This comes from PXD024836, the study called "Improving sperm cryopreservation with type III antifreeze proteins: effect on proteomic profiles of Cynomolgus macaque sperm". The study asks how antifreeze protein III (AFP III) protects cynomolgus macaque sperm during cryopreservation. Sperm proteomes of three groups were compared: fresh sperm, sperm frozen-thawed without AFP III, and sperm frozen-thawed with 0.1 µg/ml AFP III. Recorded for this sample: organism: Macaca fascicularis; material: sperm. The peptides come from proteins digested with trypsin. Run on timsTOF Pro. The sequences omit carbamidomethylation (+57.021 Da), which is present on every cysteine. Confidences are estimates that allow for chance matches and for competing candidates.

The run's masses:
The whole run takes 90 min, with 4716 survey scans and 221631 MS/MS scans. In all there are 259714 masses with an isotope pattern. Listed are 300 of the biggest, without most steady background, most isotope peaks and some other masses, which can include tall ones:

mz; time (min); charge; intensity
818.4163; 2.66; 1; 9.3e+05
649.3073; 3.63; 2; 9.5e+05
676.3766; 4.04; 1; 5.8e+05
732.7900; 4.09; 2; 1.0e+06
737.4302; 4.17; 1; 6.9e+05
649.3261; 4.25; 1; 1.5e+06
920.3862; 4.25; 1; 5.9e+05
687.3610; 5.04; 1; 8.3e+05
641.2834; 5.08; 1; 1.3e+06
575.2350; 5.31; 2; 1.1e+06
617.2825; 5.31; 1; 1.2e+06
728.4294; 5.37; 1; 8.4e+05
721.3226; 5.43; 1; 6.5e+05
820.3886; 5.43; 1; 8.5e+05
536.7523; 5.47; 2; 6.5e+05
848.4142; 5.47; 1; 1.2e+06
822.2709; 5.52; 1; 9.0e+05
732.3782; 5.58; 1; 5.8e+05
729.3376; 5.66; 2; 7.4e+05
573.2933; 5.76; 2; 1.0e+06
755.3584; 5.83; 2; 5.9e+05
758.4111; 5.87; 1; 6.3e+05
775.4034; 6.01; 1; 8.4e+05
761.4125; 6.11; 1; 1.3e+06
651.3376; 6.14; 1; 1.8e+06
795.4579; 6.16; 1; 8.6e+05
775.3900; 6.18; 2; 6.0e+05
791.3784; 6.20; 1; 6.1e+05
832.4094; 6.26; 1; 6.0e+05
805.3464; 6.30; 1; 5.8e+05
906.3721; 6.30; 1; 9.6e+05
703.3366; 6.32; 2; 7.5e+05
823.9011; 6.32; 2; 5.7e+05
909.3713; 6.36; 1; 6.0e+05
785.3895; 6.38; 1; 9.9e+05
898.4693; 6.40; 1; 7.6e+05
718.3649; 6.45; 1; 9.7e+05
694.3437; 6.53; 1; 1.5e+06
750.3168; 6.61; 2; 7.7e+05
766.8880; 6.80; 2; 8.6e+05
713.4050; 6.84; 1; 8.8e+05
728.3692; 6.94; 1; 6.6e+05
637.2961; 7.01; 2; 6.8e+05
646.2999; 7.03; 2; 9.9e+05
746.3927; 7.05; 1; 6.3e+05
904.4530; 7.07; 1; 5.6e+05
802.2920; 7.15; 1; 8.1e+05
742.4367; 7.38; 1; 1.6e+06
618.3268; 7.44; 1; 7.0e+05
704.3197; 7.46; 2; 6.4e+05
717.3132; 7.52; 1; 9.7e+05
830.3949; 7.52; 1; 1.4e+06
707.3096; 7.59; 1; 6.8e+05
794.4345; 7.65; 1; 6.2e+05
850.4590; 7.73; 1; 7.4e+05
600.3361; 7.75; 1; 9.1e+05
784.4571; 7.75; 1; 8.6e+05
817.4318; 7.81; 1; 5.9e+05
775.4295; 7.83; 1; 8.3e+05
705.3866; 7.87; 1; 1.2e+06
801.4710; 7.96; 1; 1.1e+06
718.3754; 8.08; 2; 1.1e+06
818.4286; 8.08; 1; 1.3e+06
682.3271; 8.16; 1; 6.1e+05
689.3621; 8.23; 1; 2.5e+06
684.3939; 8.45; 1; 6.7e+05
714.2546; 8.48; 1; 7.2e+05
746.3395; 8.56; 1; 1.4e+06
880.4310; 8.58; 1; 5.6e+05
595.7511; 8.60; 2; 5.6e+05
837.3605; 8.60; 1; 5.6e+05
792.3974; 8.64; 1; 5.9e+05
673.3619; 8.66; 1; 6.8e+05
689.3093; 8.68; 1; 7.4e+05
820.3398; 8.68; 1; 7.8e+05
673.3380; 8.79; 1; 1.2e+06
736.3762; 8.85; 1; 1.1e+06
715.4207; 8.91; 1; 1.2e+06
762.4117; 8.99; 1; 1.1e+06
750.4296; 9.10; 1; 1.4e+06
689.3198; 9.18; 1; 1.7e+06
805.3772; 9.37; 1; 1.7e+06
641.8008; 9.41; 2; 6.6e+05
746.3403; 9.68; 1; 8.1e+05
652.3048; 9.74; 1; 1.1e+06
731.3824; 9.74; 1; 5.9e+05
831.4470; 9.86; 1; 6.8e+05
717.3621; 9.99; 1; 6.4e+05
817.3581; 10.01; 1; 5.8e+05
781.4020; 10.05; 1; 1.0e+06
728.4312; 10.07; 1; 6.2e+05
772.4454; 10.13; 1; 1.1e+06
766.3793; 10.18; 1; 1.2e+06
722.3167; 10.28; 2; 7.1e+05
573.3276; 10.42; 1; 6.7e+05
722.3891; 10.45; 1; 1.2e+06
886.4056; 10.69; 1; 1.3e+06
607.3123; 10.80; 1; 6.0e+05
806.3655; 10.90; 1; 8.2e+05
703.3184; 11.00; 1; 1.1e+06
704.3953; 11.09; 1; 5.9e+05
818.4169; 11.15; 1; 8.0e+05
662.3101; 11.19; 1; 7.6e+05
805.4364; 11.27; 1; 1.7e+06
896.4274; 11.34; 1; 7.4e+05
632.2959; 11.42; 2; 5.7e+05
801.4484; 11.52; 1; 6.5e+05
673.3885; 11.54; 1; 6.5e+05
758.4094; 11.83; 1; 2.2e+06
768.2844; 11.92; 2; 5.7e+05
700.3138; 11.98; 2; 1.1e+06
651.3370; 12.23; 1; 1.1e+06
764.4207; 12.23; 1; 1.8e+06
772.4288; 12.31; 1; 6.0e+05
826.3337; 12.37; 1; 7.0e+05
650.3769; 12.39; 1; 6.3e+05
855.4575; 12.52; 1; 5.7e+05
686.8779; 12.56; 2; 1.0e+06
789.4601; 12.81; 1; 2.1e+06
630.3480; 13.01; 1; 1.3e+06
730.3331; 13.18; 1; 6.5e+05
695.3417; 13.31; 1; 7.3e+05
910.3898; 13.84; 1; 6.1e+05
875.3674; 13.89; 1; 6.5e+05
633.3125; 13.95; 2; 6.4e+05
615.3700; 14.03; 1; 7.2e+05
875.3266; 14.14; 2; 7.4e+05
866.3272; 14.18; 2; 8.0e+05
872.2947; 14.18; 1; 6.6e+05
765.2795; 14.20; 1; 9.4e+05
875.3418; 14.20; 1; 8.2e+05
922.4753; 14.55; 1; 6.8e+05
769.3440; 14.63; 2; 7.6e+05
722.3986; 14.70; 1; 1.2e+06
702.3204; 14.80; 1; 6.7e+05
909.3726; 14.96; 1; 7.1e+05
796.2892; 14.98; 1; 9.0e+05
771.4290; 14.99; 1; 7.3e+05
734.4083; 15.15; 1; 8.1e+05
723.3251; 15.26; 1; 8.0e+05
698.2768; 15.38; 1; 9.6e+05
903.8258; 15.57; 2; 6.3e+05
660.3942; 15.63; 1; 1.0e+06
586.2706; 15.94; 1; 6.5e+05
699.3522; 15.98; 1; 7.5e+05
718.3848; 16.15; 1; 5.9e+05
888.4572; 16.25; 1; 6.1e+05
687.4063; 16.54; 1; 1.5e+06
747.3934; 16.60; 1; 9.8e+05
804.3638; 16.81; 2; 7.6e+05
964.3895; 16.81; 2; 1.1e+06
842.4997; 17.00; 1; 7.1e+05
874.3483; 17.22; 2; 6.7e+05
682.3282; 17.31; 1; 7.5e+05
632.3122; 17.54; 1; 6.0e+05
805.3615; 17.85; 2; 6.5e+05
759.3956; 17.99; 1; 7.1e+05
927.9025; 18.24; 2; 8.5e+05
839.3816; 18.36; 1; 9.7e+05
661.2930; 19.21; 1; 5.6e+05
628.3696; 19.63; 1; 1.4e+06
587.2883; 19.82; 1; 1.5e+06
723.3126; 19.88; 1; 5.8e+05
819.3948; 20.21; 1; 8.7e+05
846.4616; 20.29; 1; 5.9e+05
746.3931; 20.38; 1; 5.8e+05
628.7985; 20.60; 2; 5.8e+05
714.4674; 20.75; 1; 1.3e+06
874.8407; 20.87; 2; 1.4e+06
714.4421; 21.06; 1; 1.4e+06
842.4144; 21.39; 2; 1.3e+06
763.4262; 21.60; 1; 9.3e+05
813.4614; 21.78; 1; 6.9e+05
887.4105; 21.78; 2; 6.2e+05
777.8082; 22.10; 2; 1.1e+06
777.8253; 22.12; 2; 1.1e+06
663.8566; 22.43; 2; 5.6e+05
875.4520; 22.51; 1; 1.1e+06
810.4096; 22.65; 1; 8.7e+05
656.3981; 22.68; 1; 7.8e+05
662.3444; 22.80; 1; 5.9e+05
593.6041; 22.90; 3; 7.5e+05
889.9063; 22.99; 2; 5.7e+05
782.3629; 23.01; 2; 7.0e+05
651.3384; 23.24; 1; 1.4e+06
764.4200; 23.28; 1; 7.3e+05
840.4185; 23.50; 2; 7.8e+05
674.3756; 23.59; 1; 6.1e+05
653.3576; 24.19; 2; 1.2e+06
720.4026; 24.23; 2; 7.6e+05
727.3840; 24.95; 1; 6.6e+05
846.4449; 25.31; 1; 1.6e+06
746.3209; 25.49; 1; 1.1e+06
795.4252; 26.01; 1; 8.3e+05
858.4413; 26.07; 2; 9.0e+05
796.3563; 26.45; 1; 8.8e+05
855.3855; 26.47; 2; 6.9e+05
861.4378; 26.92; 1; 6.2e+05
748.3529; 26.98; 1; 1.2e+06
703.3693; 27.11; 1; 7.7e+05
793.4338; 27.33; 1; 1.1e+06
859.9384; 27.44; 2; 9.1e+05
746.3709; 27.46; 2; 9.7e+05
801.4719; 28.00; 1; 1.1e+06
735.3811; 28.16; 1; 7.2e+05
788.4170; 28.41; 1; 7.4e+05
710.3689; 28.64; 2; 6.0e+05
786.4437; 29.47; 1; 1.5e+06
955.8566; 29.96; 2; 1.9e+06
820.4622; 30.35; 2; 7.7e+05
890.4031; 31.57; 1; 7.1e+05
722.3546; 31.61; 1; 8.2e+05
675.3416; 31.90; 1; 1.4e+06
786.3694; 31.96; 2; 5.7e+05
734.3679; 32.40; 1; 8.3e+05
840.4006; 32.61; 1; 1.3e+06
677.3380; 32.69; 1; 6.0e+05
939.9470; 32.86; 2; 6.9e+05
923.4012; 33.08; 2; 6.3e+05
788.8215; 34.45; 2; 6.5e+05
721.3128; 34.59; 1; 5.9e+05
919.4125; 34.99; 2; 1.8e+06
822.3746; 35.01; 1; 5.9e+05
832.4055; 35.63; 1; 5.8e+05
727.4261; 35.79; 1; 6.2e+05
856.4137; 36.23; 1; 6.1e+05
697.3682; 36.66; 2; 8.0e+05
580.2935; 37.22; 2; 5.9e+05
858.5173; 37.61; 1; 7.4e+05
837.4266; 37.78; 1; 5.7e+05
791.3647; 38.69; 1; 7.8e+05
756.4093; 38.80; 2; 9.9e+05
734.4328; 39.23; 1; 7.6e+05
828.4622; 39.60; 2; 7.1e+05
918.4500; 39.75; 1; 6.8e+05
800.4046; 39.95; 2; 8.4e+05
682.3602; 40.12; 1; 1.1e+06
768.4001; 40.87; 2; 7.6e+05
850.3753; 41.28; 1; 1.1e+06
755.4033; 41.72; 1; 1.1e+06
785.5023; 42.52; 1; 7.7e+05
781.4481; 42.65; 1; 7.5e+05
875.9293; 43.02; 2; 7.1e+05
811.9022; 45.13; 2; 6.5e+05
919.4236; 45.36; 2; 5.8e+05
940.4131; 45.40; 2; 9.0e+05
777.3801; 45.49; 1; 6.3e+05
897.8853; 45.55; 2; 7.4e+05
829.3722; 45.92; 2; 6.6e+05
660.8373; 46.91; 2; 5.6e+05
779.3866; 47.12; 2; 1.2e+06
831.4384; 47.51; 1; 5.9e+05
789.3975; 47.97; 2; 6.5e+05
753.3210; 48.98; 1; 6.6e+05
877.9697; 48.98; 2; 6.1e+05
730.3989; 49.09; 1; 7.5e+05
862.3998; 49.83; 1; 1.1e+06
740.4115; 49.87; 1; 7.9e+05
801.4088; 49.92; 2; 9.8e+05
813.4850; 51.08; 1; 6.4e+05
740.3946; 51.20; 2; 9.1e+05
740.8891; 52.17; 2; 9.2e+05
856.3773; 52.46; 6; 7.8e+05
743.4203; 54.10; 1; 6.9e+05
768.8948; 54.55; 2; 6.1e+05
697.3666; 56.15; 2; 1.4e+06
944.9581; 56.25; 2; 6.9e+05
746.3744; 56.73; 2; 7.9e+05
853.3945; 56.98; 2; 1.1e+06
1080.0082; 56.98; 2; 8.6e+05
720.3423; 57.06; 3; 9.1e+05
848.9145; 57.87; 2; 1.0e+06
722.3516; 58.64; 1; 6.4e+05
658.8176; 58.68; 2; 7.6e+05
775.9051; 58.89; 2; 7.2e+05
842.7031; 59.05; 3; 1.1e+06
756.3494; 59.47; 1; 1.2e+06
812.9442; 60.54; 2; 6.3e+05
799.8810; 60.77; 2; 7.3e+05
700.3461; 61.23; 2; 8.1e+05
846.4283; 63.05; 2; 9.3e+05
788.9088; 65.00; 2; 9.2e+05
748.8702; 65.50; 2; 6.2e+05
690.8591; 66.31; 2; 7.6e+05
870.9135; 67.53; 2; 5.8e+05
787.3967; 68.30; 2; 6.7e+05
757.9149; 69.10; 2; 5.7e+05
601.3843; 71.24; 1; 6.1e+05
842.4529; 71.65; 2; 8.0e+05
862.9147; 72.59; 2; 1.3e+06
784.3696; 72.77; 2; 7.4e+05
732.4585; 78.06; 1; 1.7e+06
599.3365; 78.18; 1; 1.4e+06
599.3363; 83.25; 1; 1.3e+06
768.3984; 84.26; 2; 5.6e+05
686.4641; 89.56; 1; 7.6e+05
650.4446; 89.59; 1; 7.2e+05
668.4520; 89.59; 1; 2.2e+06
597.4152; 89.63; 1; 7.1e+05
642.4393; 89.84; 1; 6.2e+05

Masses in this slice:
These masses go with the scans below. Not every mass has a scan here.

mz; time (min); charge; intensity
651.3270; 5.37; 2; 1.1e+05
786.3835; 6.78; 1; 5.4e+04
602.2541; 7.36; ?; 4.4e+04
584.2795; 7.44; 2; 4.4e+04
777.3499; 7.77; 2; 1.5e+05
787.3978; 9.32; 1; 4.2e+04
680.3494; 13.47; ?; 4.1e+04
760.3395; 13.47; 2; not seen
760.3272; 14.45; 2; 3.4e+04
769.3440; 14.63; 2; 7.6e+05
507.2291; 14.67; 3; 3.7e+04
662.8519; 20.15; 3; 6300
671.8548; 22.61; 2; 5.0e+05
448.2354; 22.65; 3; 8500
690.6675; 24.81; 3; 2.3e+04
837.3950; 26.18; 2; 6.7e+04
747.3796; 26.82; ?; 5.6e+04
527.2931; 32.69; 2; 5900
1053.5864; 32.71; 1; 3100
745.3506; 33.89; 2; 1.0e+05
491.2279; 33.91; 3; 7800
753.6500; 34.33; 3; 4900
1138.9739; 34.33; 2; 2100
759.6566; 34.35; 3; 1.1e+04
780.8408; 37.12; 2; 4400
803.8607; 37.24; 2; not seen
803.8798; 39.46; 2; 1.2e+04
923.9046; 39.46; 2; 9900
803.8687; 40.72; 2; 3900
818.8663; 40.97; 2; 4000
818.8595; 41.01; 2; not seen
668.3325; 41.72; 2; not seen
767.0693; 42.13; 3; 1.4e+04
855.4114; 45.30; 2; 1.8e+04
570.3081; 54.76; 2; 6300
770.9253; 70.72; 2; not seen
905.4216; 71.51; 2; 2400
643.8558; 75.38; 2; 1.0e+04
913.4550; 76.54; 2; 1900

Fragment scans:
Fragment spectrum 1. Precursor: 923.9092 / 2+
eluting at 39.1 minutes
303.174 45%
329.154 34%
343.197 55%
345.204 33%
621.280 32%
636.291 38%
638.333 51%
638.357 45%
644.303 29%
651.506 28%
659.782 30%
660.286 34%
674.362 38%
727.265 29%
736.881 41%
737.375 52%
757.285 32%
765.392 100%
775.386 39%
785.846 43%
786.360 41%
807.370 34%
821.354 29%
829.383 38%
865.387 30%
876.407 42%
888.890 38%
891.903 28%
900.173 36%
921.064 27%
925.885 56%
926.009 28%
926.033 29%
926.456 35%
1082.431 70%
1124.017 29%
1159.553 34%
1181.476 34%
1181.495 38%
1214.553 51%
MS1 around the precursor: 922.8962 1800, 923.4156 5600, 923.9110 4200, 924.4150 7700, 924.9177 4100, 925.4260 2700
Sequences that fit:
1. ASLAWHVGDFEDTDQR, 0.90
Assignments: 303.174 y2; 343.197 b4; 659.782 y11(2+); 660.286 y11(2+) iso1; 765.392 b7; 1082.431 y9; 1181.495 y10

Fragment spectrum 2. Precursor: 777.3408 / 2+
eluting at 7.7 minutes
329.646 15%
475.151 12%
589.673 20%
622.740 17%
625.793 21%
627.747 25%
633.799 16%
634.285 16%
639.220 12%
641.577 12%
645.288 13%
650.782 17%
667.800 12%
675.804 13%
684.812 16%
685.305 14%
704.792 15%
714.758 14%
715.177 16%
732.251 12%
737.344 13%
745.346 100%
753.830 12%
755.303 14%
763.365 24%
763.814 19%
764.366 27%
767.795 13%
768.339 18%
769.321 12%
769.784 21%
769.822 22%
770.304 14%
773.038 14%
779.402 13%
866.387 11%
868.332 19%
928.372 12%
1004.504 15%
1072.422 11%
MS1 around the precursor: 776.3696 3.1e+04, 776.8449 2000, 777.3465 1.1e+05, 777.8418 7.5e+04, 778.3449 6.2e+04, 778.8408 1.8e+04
Sequences that fit:
1. GETM[Oxidation]DLQHGSSFTK, 0.90
Assignments: 745.346 y7-18; 763.365 y7; 768.339 prec-18(2+); 928.372 b8; 1004.504 y9; 1072.422 b10

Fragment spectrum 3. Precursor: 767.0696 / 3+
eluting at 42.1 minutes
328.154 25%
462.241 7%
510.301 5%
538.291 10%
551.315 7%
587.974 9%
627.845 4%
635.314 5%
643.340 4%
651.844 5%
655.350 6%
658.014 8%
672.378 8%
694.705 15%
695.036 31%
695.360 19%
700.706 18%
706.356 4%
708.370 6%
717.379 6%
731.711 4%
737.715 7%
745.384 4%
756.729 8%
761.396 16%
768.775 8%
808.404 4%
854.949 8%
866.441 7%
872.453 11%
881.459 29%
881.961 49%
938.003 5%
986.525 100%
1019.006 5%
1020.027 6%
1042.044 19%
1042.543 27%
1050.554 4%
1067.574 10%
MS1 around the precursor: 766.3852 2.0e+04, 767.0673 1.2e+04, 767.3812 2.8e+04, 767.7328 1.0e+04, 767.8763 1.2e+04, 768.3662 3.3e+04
Sequences that fit:
1. AQQPLPVHQPHSLVSEGFTVK, 0.90
Assignments: 328.154 b3; 462.241 PVHQ internal; 510.301 a5; 538.291 b5; 551.315 y5; 672.378 PLPVHQ internal; 700.706 y19(3+); 706.356 y13-17(2+); 708.370 b13-18(2+); 717.379 b13(2+); 761.396 prec-17(3+); 866.441 b16-17(2+); 872.453 y16-18(2+); 881.459 y16(2+); 881.961 y16(2+) iso1; 938.003 y17(2+); 986.525 y18(2+); 1019.006 b19-17(2+); 1042.044 y19-17(2+); 1042.543 y19-17(2+) iso1; 1050.554 y19(2+)

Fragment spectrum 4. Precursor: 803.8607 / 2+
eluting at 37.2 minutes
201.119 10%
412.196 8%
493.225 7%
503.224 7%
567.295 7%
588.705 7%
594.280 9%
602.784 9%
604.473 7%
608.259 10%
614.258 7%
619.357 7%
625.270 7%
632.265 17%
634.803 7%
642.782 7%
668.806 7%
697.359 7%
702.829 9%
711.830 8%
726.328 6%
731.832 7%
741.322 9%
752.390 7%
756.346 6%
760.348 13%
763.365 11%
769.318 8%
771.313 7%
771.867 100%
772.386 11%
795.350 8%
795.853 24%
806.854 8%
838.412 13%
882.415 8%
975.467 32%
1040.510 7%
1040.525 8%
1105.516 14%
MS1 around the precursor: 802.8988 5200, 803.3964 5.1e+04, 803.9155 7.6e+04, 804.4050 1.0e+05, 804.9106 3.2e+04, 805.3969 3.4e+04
Sequences that fit:
1. SGQMVEHLMNSVM[Oxidation]K, 0.90
2. SGQMVEHLM[Oxidation]NSVMK, 0.05
Assignments under the best match: 503.224 b5; 594.280 y5; 614.258 b6-18; 632.265 b6; 731.832 y12(2+); 760.348 y13(2+); 769.318 b7; 771.867 prec-64(2+); 795.350 prec-17(2+); 838.412 y7; 882.415 b8; 975.467 y8; 1040.510 y9-64

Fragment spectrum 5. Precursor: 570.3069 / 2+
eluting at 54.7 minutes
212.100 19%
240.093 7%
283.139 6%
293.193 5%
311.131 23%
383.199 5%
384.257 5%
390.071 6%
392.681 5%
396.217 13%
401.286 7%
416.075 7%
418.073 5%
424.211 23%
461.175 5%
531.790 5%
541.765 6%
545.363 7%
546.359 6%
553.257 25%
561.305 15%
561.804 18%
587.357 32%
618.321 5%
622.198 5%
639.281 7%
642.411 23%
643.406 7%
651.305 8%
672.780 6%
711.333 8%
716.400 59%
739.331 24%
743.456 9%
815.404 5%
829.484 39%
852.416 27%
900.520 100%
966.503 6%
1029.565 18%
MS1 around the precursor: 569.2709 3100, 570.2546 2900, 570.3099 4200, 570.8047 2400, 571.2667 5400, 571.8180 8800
Sequences that fit:
1. QE[Dehydrated]ALEWLIR, 0.75
Assignments: 212.100 a2; 240.093 b2; 283.139 a3; 311.131 b3; 384.257 y3-17; 396.217 a4; 401.286 y3; 424.211 b4; 553.257 b5; 561.305 prec-18(2+); 561.804 prec-18(2+) iso1; 587.357 y4; 711.333 a6; 716.400 y5; 739.331 b6; 829.484 y6; 852.416 b7; 900.520 y7

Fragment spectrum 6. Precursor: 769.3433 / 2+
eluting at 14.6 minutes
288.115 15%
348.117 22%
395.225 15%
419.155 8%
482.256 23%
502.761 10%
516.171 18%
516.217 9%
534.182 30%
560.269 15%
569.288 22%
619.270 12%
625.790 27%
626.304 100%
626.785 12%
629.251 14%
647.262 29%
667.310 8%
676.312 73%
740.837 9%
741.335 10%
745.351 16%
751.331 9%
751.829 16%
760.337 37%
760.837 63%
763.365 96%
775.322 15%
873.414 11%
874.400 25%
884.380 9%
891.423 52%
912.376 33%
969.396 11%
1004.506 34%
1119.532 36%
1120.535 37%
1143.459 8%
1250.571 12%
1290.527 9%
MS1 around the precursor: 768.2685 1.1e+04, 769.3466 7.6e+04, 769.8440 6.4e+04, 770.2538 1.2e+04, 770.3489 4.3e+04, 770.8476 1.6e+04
Against scan 2, the neutral mass is about 15.99 Da lighter. Recurring here: scan 2's y7 and y9. Shifted by that mass: scan 2's b8 to 912.376.
Sequences that fit:
1. GETMDLQHGSSFTK, 0.99
Assignments: 288.115 b3; 348.117 TMD internal; 395.225 y3; 419.155 b4; 482.256 y4; 502.761 y9(2+); 516.171 b5-18; 534.182 b5; 560.269 y10(2+); 569.288 y5; 619.270 a6; 625.790 y11(2+); 626.304 y6; 629.251 b6-18; 647.262 b6; 667.310 y12-18(2+); 676.312 y12(2+); 740.837 y13(2+); 741.335 y13(2+) iso1; 745.351 y7-18; 760.337 prec-18(2+); 760.837 prec-17(2+); 763.365 y7; 775.322 b7; 873.414 y8-18; 874.400 y8-17; 884.380 a8; 891.423 y8; 912.376 b8; 969.396 b9; 1004.506 y9; 1119.532 y10; 1120.535 y10 iso1; 1143.459 b11; 1250.571 y11; 1290.527 b12

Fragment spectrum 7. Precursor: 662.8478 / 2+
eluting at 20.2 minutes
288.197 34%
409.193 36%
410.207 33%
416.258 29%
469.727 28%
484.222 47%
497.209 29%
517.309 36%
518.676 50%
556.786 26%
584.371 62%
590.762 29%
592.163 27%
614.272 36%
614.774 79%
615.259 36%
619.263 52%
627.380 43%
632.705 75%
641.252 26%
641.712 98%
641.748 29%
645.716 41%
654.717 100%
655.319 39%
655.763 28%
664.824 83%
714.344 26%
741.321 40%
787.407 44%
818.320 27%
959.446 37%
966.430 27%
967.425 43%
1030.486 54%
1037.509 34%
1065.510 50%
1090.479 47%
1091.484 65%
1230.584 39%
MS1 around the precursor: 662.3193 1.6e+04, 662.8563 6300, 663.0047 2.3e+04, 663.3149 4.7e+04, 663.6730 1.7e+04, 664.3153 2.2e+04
Sequences that fit:
1. AD[Dehydrated]DGRPFPQVIK, 0.20
2. ADD[Dehydrated]GRPFPQVIK, 0.20
Assignments under the best match: 497.209 b5; 584.371 y5; 741.321 b7; 966.430 b9; 1037.509 a10; 1065.510 b10

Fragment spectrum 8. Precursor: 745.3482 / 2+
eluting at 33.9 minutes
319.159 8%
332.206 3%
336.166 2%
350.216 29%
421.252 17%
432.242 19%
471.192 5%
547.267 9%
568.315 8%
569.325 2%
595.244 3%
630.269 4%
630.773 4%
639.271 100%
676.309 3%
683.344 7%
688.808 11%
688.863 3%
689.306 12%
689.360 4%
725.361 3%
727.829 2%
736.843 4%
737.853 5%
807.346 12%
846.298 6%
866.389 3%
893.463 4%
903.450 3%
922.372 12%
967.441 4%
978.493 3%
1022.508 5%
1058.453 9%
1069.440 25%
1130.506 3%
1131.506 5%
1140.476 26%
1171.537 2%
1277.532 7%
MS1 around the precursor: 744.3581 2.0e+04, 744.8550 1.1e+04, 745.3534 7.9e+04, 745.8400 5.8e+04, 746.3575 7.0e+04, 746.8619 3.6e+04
Sequences that fit:
1. IVHAFDMEDLGDK, 0.99
Assignments: 319.159 y3; 332.206 b3-18; 350.216 b3; 421.252 b4; 432.242 y4; 471.192 HAFD internal; 547.267 y5; 568.315 b5; 630.269 y11-18(2+); 630.773 y11-18(2+) iso1; 639.271 y11(2+); 676.309 y6; 683.344 b6; 688.808 y12(2+); 689.306 y12(2+) iso1; 807.346 y7; 922.372 y8; 1058.453 b9; 1069.440 y9; 1140.476 y10; 1171.537 b10; 1277.532 y11

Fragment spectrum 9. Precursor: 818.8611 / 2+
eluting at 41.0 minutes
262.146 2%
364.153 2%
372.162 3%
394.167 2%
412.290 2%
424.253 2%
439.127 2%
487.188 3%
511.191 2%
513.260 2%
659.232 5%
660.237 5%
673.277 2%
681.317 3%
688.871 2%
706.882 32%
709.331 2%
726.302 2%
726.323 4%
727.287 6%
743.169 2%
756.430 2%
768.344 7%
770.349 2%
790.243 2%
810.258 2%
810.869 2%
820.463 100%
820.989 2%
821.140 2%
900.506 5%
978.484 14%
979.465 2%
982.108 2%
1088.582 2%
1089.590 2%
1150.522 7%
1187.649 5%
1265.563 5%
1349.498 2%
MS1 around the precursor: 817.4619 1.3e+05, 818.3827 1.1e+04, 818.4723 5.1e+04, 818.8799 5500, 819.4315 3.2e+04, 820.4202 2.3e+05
Sequences that fit:
1. NAWDGDPLSSSLSCK, 0.90
Assignments: 372.162 b3; 394.167 y3; 487.188 b4; 659.232 b6; 681.317 y6; 726.323 y13(2+); 768.344 y7; 978.484 y9; 1150.522 y11; 1265.563 y12

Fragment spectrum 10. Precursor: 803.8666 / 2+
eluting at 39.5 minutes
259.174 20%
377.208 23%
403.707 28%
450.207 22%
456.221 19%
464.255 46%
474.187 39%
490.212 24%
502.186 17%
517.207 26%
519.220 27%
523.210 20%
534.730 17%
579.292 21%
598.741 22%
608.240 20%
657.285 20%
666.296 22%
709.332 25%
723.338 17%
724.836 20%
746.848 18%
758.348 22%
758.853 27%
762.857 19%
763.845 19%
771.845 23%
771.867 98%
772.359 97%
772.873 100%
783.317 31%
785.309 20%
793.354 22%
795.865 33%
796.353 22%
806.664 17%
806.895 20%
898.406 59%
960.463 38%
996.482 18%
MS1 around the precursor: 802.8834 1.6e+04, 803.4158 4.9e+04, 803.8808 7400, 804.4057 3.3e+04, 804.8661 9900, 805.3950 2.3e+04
Sequences that fit:
1. SGQM[Oxidation]VEHLMNSVMK, 0.25
Assignments: 464.255 y4; 502.186 b5-17; 519.220 b5; 709.332 y6; 723.338 y12-17(2+); 771.867 prec-64(2+); 785.309 b7; 898.406 b8

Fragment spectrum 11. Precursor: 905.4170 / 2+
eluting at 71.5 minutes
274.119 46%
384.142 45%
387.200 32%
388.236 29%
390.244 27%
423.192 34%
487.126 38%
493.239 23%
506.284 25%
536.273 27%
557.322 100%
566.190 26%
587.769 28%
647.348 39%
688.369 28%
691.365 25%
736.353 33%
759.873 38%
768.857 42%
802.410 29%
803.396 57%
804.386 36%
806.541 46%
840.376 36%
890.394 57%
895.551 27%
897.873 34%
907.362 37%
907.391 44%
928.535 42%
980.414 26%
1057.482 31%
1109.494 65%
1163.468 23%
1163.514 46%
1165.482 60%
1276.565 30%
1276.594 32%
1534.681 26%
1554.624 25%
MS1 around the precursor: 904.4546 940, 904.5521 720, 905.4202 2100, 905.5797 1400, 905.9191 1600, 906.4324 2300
Sequences that fit:
1. CIIFIDDMNMPALEK, 0.99
Assignments: 274.119 b2; 387.200 b3; 557.322 y5; 647.348 b5; 688.369 y6; 759.873 y13-18(2+); 768.857 y13(2+); 802.410 y7; 1163.514 y10; 1276.594 y11; 1534.681 b13

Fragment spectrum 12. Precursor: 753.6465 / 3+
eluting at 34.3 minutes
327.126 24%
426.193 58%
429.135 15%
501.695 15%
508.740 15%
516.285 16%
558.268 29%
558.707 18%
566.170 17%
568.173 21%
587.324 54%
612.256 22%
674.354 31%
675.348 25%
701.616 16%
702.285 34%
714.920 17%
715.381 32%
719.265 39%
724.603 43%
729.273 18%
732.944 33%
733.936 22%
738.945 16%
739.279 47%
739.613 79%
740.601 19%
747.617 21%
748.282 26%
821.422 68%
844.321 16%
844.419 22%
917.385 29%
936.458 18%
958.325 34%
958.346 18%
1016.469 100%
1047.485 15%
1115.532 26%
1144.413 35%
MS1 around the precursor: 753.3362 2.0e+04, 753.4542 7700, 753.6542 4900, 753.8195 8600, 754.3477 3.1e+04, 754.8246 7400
Sequences that fit:
1. VGT[Dehydrated]GEPCCDWVGDEGAGHFVK, 0.25
2. VGTGE[Dehydrated]PCCDWVGDEGAGHFVK, 0.15
Assignments under the best match: 327.126 GT[Dehydrated]GE internal; 426.193 b5; 508.740 y10(2+); 558.268 y11(2+); 587.324 y5; 701.616 y19(3+); 715.381 y7; 844.419 y8; 917.385 y16(2+); 958.346 b9; 1016.469 y10; 1115.532 y11; 1144.413 b10

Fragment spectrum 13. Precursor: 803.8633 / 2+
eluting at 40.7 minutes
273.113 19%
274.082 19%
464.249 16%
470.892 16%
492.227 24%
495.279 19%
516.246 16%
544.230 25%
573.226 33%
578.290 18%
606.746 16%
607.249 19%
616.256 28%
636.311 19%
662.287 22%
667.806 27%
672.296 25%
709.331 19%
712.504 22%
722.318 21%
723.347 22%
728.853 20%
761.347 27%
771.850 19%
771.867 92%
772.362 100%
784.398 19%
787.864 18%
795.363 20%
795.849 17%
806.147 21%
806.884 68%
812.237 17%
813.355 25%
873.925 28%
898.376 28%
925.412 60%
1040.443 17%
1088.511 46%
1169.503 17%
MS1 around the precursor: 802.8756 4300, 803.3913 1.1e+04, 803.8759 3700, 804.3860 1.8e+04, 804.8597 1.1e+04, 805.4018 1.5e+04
Sequences that fit:
1. SGQM[Oxidation]VEHLMNSVMK, 0.75
Assignments: 273.113 b3; 464.249 y4; 578.290 y5; 607.249 b11-17(2+); 667.806 y11(2+); 709.331 y6; 771.867 prec-64(2+); 772.362 prec-64(2+) iso1; 1088.511 y9

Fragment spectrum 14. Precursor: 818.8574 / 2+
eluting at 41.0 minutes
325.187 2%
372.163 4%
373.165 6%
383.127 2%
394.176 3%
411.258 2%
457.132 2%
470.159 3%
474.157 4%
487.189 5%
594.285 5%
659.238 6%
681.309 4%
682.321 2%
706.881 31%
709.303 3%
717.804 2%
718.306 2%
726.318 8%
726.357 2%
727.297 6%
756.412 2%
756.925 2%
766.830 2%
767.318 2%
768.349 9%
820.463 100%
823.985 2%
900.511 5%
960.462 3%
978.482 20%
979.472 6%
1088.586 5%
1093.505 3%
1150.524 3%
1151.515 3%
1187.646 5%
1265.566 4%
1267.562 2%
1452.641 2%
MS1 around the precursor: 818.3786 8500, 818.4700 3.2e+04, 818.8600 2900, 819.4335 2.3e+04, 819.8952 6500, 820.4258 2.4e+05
Same precursor as scan 9 and at about the same time. Shared peaks include that scan's b6, y3, y6, y7, y9, y11, y12 and y13(2+).
Sequences that fit:
1. NAWDGDPLSSSLSCK, 0.99
Assignments: 372.163 b3; 394.176 y3; 470.159 b4-17; 474.157 WDGD internal; 487.189 b4; 594.285 y5; 659.238 b6; 681.309 y6; 717.804 y13-17(2+); 718.306 y13-17(2+) iso1; 726.318 y13(2+); 768.349 y7; 960.462 y9-18; 978.482 y9; 1093.505 y10; 1150.524 y11; 1265.566 y12

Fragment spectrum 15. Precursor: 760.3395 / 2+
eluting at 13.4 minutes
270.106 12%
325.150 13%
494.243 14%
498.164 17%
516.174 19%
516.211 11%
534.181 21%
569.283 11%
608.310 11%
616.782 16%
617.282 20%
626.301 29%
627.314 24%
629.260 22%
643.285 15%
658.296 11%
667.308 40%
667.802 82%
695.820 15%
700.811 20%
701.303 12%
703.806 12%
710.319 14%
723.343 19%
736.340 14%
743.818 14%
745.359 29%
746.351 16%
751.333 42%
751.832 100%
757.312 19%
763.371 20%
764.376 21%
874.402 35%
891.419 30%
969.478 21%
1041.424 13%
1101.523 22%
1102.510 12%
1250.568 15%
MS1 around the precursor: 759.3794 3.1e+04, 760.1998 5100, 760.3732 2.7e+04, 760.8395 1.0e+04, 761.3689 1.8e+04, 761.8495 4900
Sequences that fit:
1. GETMD[Dehydrated]LQHGSSFTK, 0.35
Assignments: 270.106 b3-18; 494.243 y9-17(2+); 498.164 b5-18; 516.174 b5; 569.283 y5; 608.310 y6-18; 616.782 y11(2+); 617.282 y11(2+) iso1; 626.301 y6; 629.260 b6; 658.296 y12-18(2+); 667.308 y12(2+); 745.359 y7-18; 746.351 y7-17; 751.333 prec-18(2+); 751.832 prec-17(2+); 757.312 b7; 763.371 y7; 874.402 y8-17; 891.419 y8; 1101.523 y10

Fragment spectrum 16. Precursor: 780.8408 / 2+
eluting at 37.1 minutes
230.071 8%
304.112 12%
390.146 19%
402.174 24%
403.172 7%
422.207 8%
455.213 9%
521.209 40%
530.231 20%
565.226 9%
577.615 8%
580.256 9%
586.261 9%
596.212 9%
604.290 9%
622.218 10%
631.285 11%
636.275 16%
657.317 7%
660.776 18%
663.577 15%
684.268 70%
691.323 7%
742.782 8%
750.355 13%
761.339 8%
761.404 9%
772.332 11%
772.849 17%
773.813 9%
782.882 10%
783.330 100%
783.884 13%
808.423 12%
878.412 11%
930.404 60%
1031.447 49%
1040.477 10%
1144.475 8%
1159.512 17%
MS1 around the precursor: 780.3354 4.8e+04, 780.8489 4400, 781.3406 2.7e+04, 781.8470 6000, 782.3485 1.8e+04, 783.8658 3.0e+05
Sequences that fit: unknown

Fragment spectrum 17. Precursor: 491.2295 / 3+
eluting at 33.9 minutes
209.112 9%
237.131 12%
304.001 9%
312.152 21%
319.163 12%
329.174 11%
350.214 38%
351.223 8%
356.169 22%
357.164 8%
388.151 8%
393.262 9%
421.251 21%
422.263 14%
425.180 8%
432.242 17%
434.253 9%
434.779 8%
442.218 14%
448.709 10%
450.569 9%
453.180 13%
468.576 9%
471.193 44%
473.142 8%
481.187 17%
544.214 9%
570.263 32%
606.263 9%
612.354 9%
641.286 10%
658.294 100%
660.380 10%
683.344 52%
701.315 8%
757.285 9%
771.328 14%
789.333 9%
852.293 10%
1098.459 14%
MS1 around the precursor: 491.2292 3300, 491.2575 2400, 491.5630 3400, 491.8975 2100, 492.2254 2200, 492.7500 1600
Sequences that fit:
1. IVHAFDMED[Dehydrated]LGDK, 0.50
2. IVHAFDME[Dehydrated]DLGDK, 0.40
Assignments under the best match: 237.131 VH internal; 319.163 y3; 350.214 b3; 356.169 HAF internal; 421.251 b4; 432.242 y4; 471.193 HAFD internal; 658.294 y6; 683.344 b6; 771.328 y7-18; 789.333 y7

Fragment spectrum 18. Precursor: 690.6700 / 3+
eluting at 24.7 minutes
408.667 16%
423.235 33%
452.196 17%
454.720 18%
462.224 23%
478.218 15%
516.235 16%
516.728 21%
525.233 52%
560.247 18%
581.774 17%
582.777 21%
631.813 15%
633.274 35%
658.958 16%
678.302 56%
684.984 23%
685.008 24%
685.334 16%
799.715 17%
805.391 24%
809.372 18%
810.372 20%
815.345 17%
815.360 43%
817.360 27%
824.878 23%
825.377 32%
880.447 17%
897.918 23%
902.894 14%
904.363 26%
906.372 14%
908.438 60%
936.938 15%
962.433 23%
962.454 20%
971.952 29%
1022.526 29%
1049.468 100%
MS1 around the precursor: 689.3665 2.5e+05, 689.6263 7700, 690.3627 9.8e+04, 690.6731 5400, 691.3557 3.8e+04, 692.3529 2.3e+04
Sequences that fit:
1. KFFQEEVIPHHSEWEK, 0.99
Assignments: 423.235 b3; 454.720 b7(2+); 462.224 y3; 516.235 y8-18(2+); 516.728 y8-17(2+); 525.233 y8(2+); 581.774 y9(2+); 678.302 y5; 684.984 prec-17(3+); 809.372 b6; 815.360 y6; 880.447 a7; 897.918 b14(2+); 908.438 b7; 962.454 b15(2+); 1049.468 y8

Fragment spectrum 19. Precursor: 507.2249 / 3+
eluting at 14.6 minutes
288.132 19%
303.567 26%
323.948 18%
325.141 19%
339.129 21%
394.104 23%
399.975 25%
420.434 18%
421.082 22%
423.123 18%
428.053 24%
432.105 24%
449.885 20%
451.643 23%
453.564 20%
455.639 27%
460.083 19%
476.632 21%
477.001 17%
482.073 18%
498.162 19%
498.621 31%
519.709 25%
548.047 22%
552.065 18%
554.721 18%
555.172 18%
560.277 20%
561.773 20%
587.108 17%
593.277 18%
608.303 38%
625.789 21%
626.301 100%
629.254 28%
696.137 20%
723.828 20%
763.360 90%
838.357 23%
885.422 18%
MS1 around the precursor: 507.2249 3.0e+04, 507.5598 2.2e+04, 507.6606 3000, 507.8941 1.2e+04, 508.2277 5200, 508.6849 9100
Sequences that fit:
1. GET[Dehydrated]MDLQHGSSFTK, 0.25
2. GE[Dehydrated]TMDLQHGSSFTK, 0.15
Assignments under the best match: 498.162 b5-18; 519.709 b10(2+); 554.721 b11-17(2+); 560.277 y10(2+); 608.303 y6-18; 625.789 y11(2+); 626.301 y6; 629.254 b6; 763.360 y7

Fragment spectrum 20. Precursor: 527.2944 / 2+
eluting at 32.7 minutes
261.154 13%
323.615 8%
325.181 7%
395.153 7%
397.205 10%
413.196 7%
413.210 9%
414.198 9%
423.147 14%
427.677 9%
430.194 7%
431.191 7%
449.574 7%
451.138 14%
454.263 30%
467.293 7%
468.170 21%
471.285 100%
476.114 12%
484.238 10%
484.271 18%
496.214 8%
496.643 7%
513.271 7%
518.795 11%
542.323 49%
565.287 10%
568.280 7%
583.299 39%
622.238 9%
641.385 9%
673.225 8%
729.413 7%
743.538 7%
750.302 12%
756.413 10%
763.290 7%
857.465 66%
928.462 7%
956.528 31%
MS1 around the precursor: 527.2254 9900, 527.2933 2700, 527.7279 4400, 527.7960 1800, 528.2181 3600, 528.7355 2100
Sequences that fit:
1. PVTDVAPLNK, 0.99
Assignments: 261.154 y2; 325.181 PLN internal; 413.196 b4; 454.263 y4-17; 471.285 y4; 542.323 y5; 565.287 b6-18; 583.299 b6; 641.385 y6; 756.413 y7; 857.465 y8; 956.528 y9

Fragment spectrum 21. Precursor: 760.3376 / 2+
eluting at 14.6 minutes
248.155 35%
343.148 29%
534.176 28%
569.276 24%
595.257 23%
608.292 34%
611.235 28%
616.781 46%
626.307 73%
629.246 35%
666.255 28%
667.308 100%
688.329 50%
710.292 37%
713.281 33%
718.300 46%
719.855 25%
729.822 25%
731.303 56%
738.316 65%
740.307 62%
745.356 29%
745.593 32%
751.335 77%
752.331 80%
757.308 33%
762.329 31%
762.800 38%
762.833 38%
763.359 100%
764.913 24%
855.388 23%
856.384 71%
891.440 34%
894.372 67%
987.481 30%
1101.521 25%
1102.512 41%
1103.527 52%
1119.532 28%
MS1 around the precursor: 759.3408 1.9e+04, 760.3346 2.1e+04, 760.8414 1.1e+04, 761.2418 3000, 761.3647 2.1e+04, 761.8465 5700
Sequences that fit: unidentified

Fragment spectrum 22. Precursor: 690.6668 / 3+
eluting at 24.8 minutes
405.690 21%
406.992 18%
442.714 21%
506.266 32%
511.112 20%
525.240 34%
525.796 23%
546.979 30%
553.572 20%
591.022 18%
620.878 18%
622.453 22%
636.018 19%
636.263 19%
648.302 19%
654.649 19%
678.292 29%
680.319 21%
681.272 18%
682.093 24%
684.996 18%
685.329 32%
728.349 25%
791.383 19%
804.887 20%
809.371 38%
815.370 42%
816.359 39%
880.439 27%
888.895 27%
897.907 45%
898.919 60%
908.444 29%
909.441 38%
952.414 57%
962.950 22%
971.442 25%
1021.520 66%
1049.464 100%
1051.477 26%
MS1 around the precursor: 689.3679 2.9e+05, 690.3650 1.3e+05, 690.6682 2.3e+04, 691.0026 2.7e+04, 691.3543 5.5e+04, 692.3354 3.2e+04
The same precursor as scan 18 and at about the same time. The peaks in common include scan 18's b6, b7, b14(2+), y5, y6, y8 and y8(2+).
Sequences that fit:
1. KFFQEEVIPHHSEWEK, 0.90
Assignments: 525.240 y8(2+); 678.292 y5; 680.319 b5; 684.996 prec-17(3+); 685.329 prec-17(3+) iso1; 791.383 b6-18; 804.887 b13(2+); 809.371 b6; 815.370 y6; 880.439 a7; 888.895 y14-18(2+); 897.907 b14(2+); 908.444 b7; 952.414 y7; 962.950 y15-17(2+); 971.442 y15(2+); 1021.520 b8; 1049.464 y8

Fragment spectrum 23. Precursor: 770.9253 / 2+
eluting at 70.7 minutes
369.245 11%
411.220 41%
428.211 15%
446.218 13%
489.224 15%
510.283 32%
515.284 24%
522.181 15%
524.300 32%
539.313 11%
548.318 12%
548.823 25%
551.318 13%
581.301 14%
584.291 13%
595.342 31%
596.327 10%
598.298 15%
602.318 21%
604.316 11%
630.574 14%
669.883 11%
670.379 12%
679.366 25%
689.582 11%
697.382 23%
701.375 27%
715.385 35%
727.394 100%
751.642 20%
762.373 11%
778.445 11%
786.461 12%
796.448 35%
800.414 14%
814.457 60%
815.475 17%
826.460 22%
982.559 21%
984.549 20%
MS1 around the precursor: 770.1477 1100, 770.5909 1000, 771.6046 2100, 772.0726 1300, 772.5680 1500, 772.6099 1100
Sequences that fit:
1. ISSVQSIVPALEIAN, 0.90
Assignments: 411.220 PALE internal; 428.211 y4-18; 446.218 y4; 515.284 b5; 584.291 b6-18; 595.342 PALEIA internal; 602.318 b6; 697.382 b7-18; 715.385 b7; 727.394 y7; 786.461 a8; 796.448 b8-18; 814.457 b8; 826.460 y8; 982.559 b10

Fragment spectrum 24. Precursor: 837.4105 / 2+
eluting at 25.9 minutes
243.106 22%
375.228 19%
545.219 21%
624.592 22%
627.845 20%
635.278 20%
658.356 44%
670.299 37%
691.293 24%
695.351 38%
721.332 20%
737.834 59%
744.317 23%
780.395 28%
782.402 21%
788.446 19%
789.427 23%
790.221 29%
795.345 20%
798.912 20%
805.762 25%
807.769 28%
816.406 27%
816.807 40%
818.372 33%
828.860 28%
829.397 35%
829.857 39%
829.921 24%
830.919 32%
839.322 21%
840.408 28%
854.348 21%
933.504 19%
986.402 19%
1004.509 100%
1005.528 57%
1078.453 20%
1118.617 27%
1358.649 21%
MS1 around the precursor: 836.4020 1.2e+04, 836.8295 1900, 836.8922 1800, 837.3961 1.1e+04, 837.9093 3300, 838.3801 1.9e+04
Sequences that fit:
1. GGEDPTIACQK[Carbamyl]VISR, 0.35
Assignments: 375.228 y3; 658.356 y11(2+); 670.299 b7; 780.395 y13(2+); 933.504 y7; 1004.509 y8

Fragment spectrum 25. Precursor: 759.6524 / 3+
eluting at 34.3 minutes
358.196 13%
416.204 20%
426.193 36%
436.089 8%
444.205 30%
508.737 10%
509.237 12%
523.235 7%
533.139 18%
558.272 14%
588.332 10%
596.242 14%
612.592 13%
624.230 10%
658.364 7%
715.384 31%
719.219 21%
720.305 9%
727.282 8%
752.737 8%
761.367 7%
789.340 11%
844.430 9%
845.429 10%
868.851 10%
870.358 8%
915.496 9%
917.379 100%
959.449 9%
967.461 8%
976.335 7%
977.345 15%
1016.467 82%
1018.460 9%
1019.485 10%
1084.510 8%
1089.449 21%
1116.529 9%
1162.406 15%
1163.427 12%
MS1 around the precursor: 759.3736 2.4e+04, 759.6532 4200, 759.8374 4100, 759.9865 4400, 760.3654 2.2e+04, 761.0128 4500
Sequences that fit:
1. VGTGEPCCDWVGDEGAGHFVK, 0.99
Assignments: 358.196 y7(2+); 426.193 b5-18; 436.089 CCD internal; 444.205 b5; 508.737 y10(2+); 509.237 y10(2+) iso1; 533.139 PCCD internal; 558.272 y11(2+); 658.364 y6; 715.384 y7; 719.219 PCCDW internal; 844.430 y8; 868.851 y15(2+); 917.379 y16(2+); 959.449 y9; 976.335 b9; 1016.467 y10; 1089.449 y20(2+); 1162.406 b10

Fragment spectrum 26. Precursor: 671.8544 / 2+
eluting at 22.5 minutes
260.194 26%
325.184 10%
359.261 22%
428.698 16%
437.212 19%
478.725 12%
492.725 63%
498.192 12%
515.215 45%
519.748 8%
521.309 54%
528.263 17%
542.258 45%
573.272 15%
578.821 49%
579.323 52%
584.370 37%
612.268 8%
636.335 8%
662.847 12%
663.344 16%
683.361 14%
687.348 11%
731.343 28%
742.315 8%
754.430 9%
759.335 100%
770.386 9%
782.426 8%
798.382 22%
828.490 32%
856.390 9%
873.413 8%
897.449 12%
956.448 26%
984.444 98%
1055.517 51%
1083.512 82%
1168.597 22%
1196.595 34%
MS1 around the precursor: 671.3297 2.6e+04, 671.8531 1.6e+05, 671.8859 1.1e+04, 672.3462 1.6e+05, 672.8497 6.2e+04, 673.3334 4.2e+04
Sequences that fit:
1. ADDGRPFPQVIK, 0.99
Assignments: 260.194 y2; 325.184 PQV internal; 359.261 y3; 428.698 b8(2+); 492.725 b9(2+); 498.192 b5-17; 515.215 b5; 521.309 y9(2+); 542.258 b10(2+); 578.821 y10(2+); 579.323 y10(2+) iso1; 584.370 y5; 612.268 b6; 636.335 y11(2+); 662.847 prec-18(2+); 663.344 prec-17(2+); 731.343 a7; 742.315 b7-17; 759.335 b7; 828.490 y7; 856.390 b8; 956.448 a9; 984.444 b9; 1055.517 a10; 1083.512 b10; 1168.597 a11; 1196.595 b11

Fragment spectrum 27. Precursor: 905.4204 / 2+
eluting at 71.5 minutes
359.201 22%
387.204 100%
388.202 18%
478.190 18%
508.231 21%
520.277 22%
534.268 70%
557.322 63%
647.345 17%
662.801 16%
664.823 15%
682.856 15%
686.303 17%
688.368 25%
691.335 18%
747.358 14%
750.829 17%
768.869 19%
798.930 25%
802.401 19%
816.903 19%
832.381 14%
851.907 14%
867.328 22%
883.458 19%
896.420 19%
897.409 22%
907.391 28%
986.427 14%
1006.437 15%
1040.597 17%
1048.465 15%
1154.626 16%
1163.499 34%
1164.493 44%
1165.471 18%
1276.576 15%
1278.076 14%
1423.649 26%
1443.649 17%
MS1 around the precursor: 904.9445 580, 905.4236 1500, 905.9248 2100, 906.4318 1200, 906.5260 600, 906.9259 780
Same precursor as scan 11 and at about the same time. Recurring here: scan 11's b3, b5, y5, y6, y7, y10, y11 and y13(2+).
Sequences that fit:
1. CIIFIDDMNMPALEK, 0.99
Assignments: 359.201 a3; 387.204 b3; 534.268 b4; 557.322 y5; 647.345 b5; 688.368 y6; 768.869 y13(2+); 802.401 y7; 816.903 y14-17(2+); 896.420 prec-18(2+); 1048.465 y9; 1163.499 y10; 1164.493 y10 iso1; 1276.576 y11; 1423.649 y12

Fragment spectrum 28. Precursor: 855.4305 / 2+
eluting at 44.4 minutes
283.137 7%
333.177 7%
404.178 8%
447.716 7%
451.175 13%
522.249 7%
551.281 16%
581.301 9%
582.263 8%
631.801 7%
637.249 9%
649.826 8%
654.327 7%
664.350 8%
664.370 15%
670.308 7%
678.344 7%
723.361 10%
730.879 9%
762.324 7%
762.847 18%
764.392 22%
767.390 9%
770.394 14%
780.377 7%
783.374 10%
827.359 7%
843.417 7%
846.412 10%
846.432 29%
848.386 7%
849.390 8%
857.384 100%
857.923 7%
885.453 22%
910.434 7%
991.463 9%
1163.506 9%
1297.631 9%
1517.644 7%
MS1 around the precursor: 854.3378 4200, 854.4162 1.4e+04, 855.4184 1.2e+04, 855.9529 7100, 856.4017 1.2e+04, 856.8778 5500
Sequences that fit:
1. ATQLHLHWSNFLDK, 0.55
Assignments: 283.137 b3-18; 664.370 b6; 723.361 y6; 846.432 prec-18(2+)

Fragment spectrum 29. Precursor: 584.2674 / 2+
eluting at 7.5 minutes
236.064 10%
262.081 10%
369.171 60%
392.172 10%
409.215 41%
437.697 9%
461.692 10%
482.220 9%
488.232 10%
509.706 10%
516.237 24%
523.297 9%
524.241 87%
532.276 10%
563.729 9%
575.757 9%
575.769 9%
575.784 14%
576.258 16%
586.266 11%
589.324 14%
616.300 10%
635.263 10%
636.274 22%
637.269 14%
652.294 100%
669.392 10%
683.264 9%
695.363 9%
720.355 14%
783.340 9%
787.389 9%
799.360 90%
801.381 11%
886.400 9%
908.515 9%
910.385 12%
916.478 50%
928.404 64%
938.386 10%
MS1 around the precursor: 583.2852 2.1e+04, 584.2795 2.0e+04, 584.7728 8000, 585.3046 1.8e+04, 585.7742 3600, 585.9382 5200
Sequences that fit:
1. [Glu->pyro-Glu]-EKEFQDYAR, 0.65
Assignments: 369.171 b3; 409.215 y3; 461.692 b7(2+); 516.237 b4; 524.241 y4; 575.757 prec-17(2+); 635.263 y5-17; 652.294 y5; 799.360 y6; 910.385 y7-18; 928.404 y7

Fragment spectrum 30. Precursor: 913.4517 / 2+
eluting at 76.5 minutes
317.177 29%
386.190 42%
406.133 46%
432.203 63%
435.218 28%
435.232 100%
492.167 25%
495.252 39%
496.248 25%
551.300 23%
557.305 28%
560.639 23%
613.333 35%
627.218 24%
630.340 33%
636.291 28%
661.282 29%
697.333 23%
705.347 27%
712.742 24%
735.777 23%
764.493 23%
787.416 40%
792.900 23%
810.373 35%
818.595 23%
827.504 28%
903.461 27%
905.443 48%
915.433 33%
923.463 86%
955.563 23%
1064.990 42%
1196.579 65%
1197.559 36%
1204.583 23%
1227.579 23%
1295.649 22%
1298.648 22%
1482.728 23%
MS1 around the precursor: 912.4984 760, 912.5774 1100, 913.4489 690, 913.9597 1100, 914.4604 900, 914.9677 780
Sequences that fit:
1. SGTVSVVCLLNNFYPR, 0.80
Assignments: 432.203 b5; 435.232 y3; 630.340 b7; 810.373 y6; 903.461 b9; 923.463 y7; 1196.579 y9; 1227.579 b12-17; 1295.649 y10

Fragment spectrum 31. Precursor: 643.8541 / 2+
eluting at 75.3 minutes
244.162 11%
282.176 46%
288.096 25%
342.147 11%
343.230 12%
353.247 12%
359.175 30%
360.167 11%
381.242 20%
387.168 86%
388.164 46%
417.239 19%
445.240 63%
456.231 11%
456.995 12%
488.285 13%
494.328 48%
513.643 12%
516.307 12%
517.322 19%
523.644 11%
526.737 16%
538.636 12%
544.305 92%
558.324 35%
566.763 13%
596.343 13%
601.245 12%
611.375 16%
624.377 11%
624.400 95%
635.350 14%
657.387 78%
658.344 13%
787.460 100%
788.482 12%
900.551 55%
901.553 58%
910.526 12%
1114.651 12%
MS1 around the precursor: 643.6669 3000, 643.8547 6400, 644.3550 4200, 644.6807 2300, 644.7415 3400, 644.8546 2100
Sequences that fit:
1. [Acetyl]-MNVIYPLAVPK, 0.99
Assignments: 244.162 y2; 282.176 PLA internal; 288.096 b2; 343.230 y3; 359.175 a3; 381.242 PLAV internal; 387.168 b3; 445.240 YPLA internal; 624.400 y6; 635.350 prec-17(2+); 787.460 y7; 900.551 y8; 901.553 y8 iso1

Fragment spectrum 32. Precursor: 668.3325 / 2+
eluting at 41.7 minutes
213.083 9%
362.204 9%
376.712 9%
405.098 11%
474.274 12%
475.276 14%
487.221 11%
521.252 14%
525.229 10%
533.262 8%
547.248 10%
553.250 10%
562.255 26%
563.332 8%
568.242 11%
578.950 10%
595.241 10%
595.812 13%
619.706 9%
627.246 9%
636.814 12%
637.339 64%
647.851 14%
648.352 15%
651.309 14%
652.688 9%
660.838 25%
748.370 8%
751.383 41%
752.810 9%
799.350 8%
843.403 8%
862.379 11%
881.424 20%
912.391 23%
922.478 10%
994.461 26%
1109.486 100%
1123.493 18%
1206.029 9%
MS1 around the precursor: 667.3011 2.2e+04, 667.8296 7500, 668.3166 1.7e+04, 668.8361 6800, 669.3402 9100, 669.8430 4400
Sequences that fit:
1. LIDNENYWLR, 0.99
Assignments: 474.274 y3; 637.339 y4; 751.383 y5; 862.379 b7; 994.461 y7; 1109.486 y8

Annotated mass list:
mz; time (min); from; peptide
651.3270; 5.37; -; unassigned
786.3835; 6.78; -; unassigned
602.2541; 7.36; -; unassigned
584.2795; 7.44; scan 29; [Glu->pyro-Glu]-EKEFQDYAR (uncertain)
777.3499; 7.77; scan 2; GETM[Oxidation]DLQHGSSFTK
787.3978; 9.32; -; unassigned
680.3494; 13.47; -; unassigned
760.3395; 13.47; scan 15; GETMD[Dehydrated]LQHGSSFTK (only a guess)
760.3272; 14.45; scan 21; unassigned
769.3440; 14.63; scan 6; GETMDLQHGSSFTK
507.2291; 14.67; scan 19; GET[Dehydrated]MDLQHGSSFTK (only a guess)
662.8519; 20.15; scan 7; AD[Dehydrated]DGRPFPQVIK (only a guess)
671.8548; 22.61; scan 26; ADDGRPFPQVIK
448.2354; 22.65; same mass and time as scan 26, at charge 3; ADDGRPFPQVIK
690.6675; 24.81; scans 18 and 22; KFFQEEVIPHHSEWEK
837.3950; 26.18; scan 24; GGEDPTIACQK[Carbamyl]VISR (only a guess)
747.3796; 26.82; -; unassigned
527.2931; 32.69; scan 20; PVTDVAPLNK
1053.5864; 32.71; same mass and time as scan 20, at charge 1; PVTDVAPLNK
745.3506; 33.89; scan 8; IVHAFDMEDLGDK
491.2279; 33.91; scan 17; IVHAFDMED[Dehydrated]LGDK (site uncertain)
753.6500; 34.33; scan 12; VGT[Dehydrated]GEPCCDWVGDEGAGHFVK (only a guess)
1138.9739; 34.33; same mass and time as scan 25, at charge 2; VGTGEPCCDWVGDEGAGHFVK
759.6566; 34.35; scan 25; VGTGEPCCDWVGDEGAGHFVK
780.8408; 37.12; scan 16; unassigned
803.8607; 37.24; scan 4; SGQMVEHLMNSVM[Oxidation]K (site uncertain)
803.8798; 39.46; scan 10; SGQM[Oxidation]VEHLMNSVMK (only a guess)
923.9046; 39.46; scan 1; ASLAWHVGDFEDTDQR
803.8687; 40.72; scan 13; SGQM[Oxidation]VEHLMNSVMK (uncertain)
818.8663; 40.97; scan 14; NAWDGDPLSSSLSCK
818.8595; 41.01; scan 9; NAWDGDPLSSSLSCK
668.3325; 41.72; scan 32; LIDNENYWLR
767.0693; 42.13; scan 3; AQQPLPVHQPHSLVSEGFTVK
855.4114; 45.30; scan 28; ATQLHLHWSNFLDK (uncertain)
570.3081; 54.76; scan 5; QE[Dehydrated]ALEWLIR (uncertain)
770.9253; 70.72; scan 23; ISSVQSIVPALEIAN
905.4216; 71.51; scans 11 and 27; CIIFIDDMNMPALEK
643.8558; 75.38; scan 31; [Acetyl]-MNVIYPLAVPK
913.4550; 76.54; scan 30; SGTVSVVCLLNNFYPR (uncertain)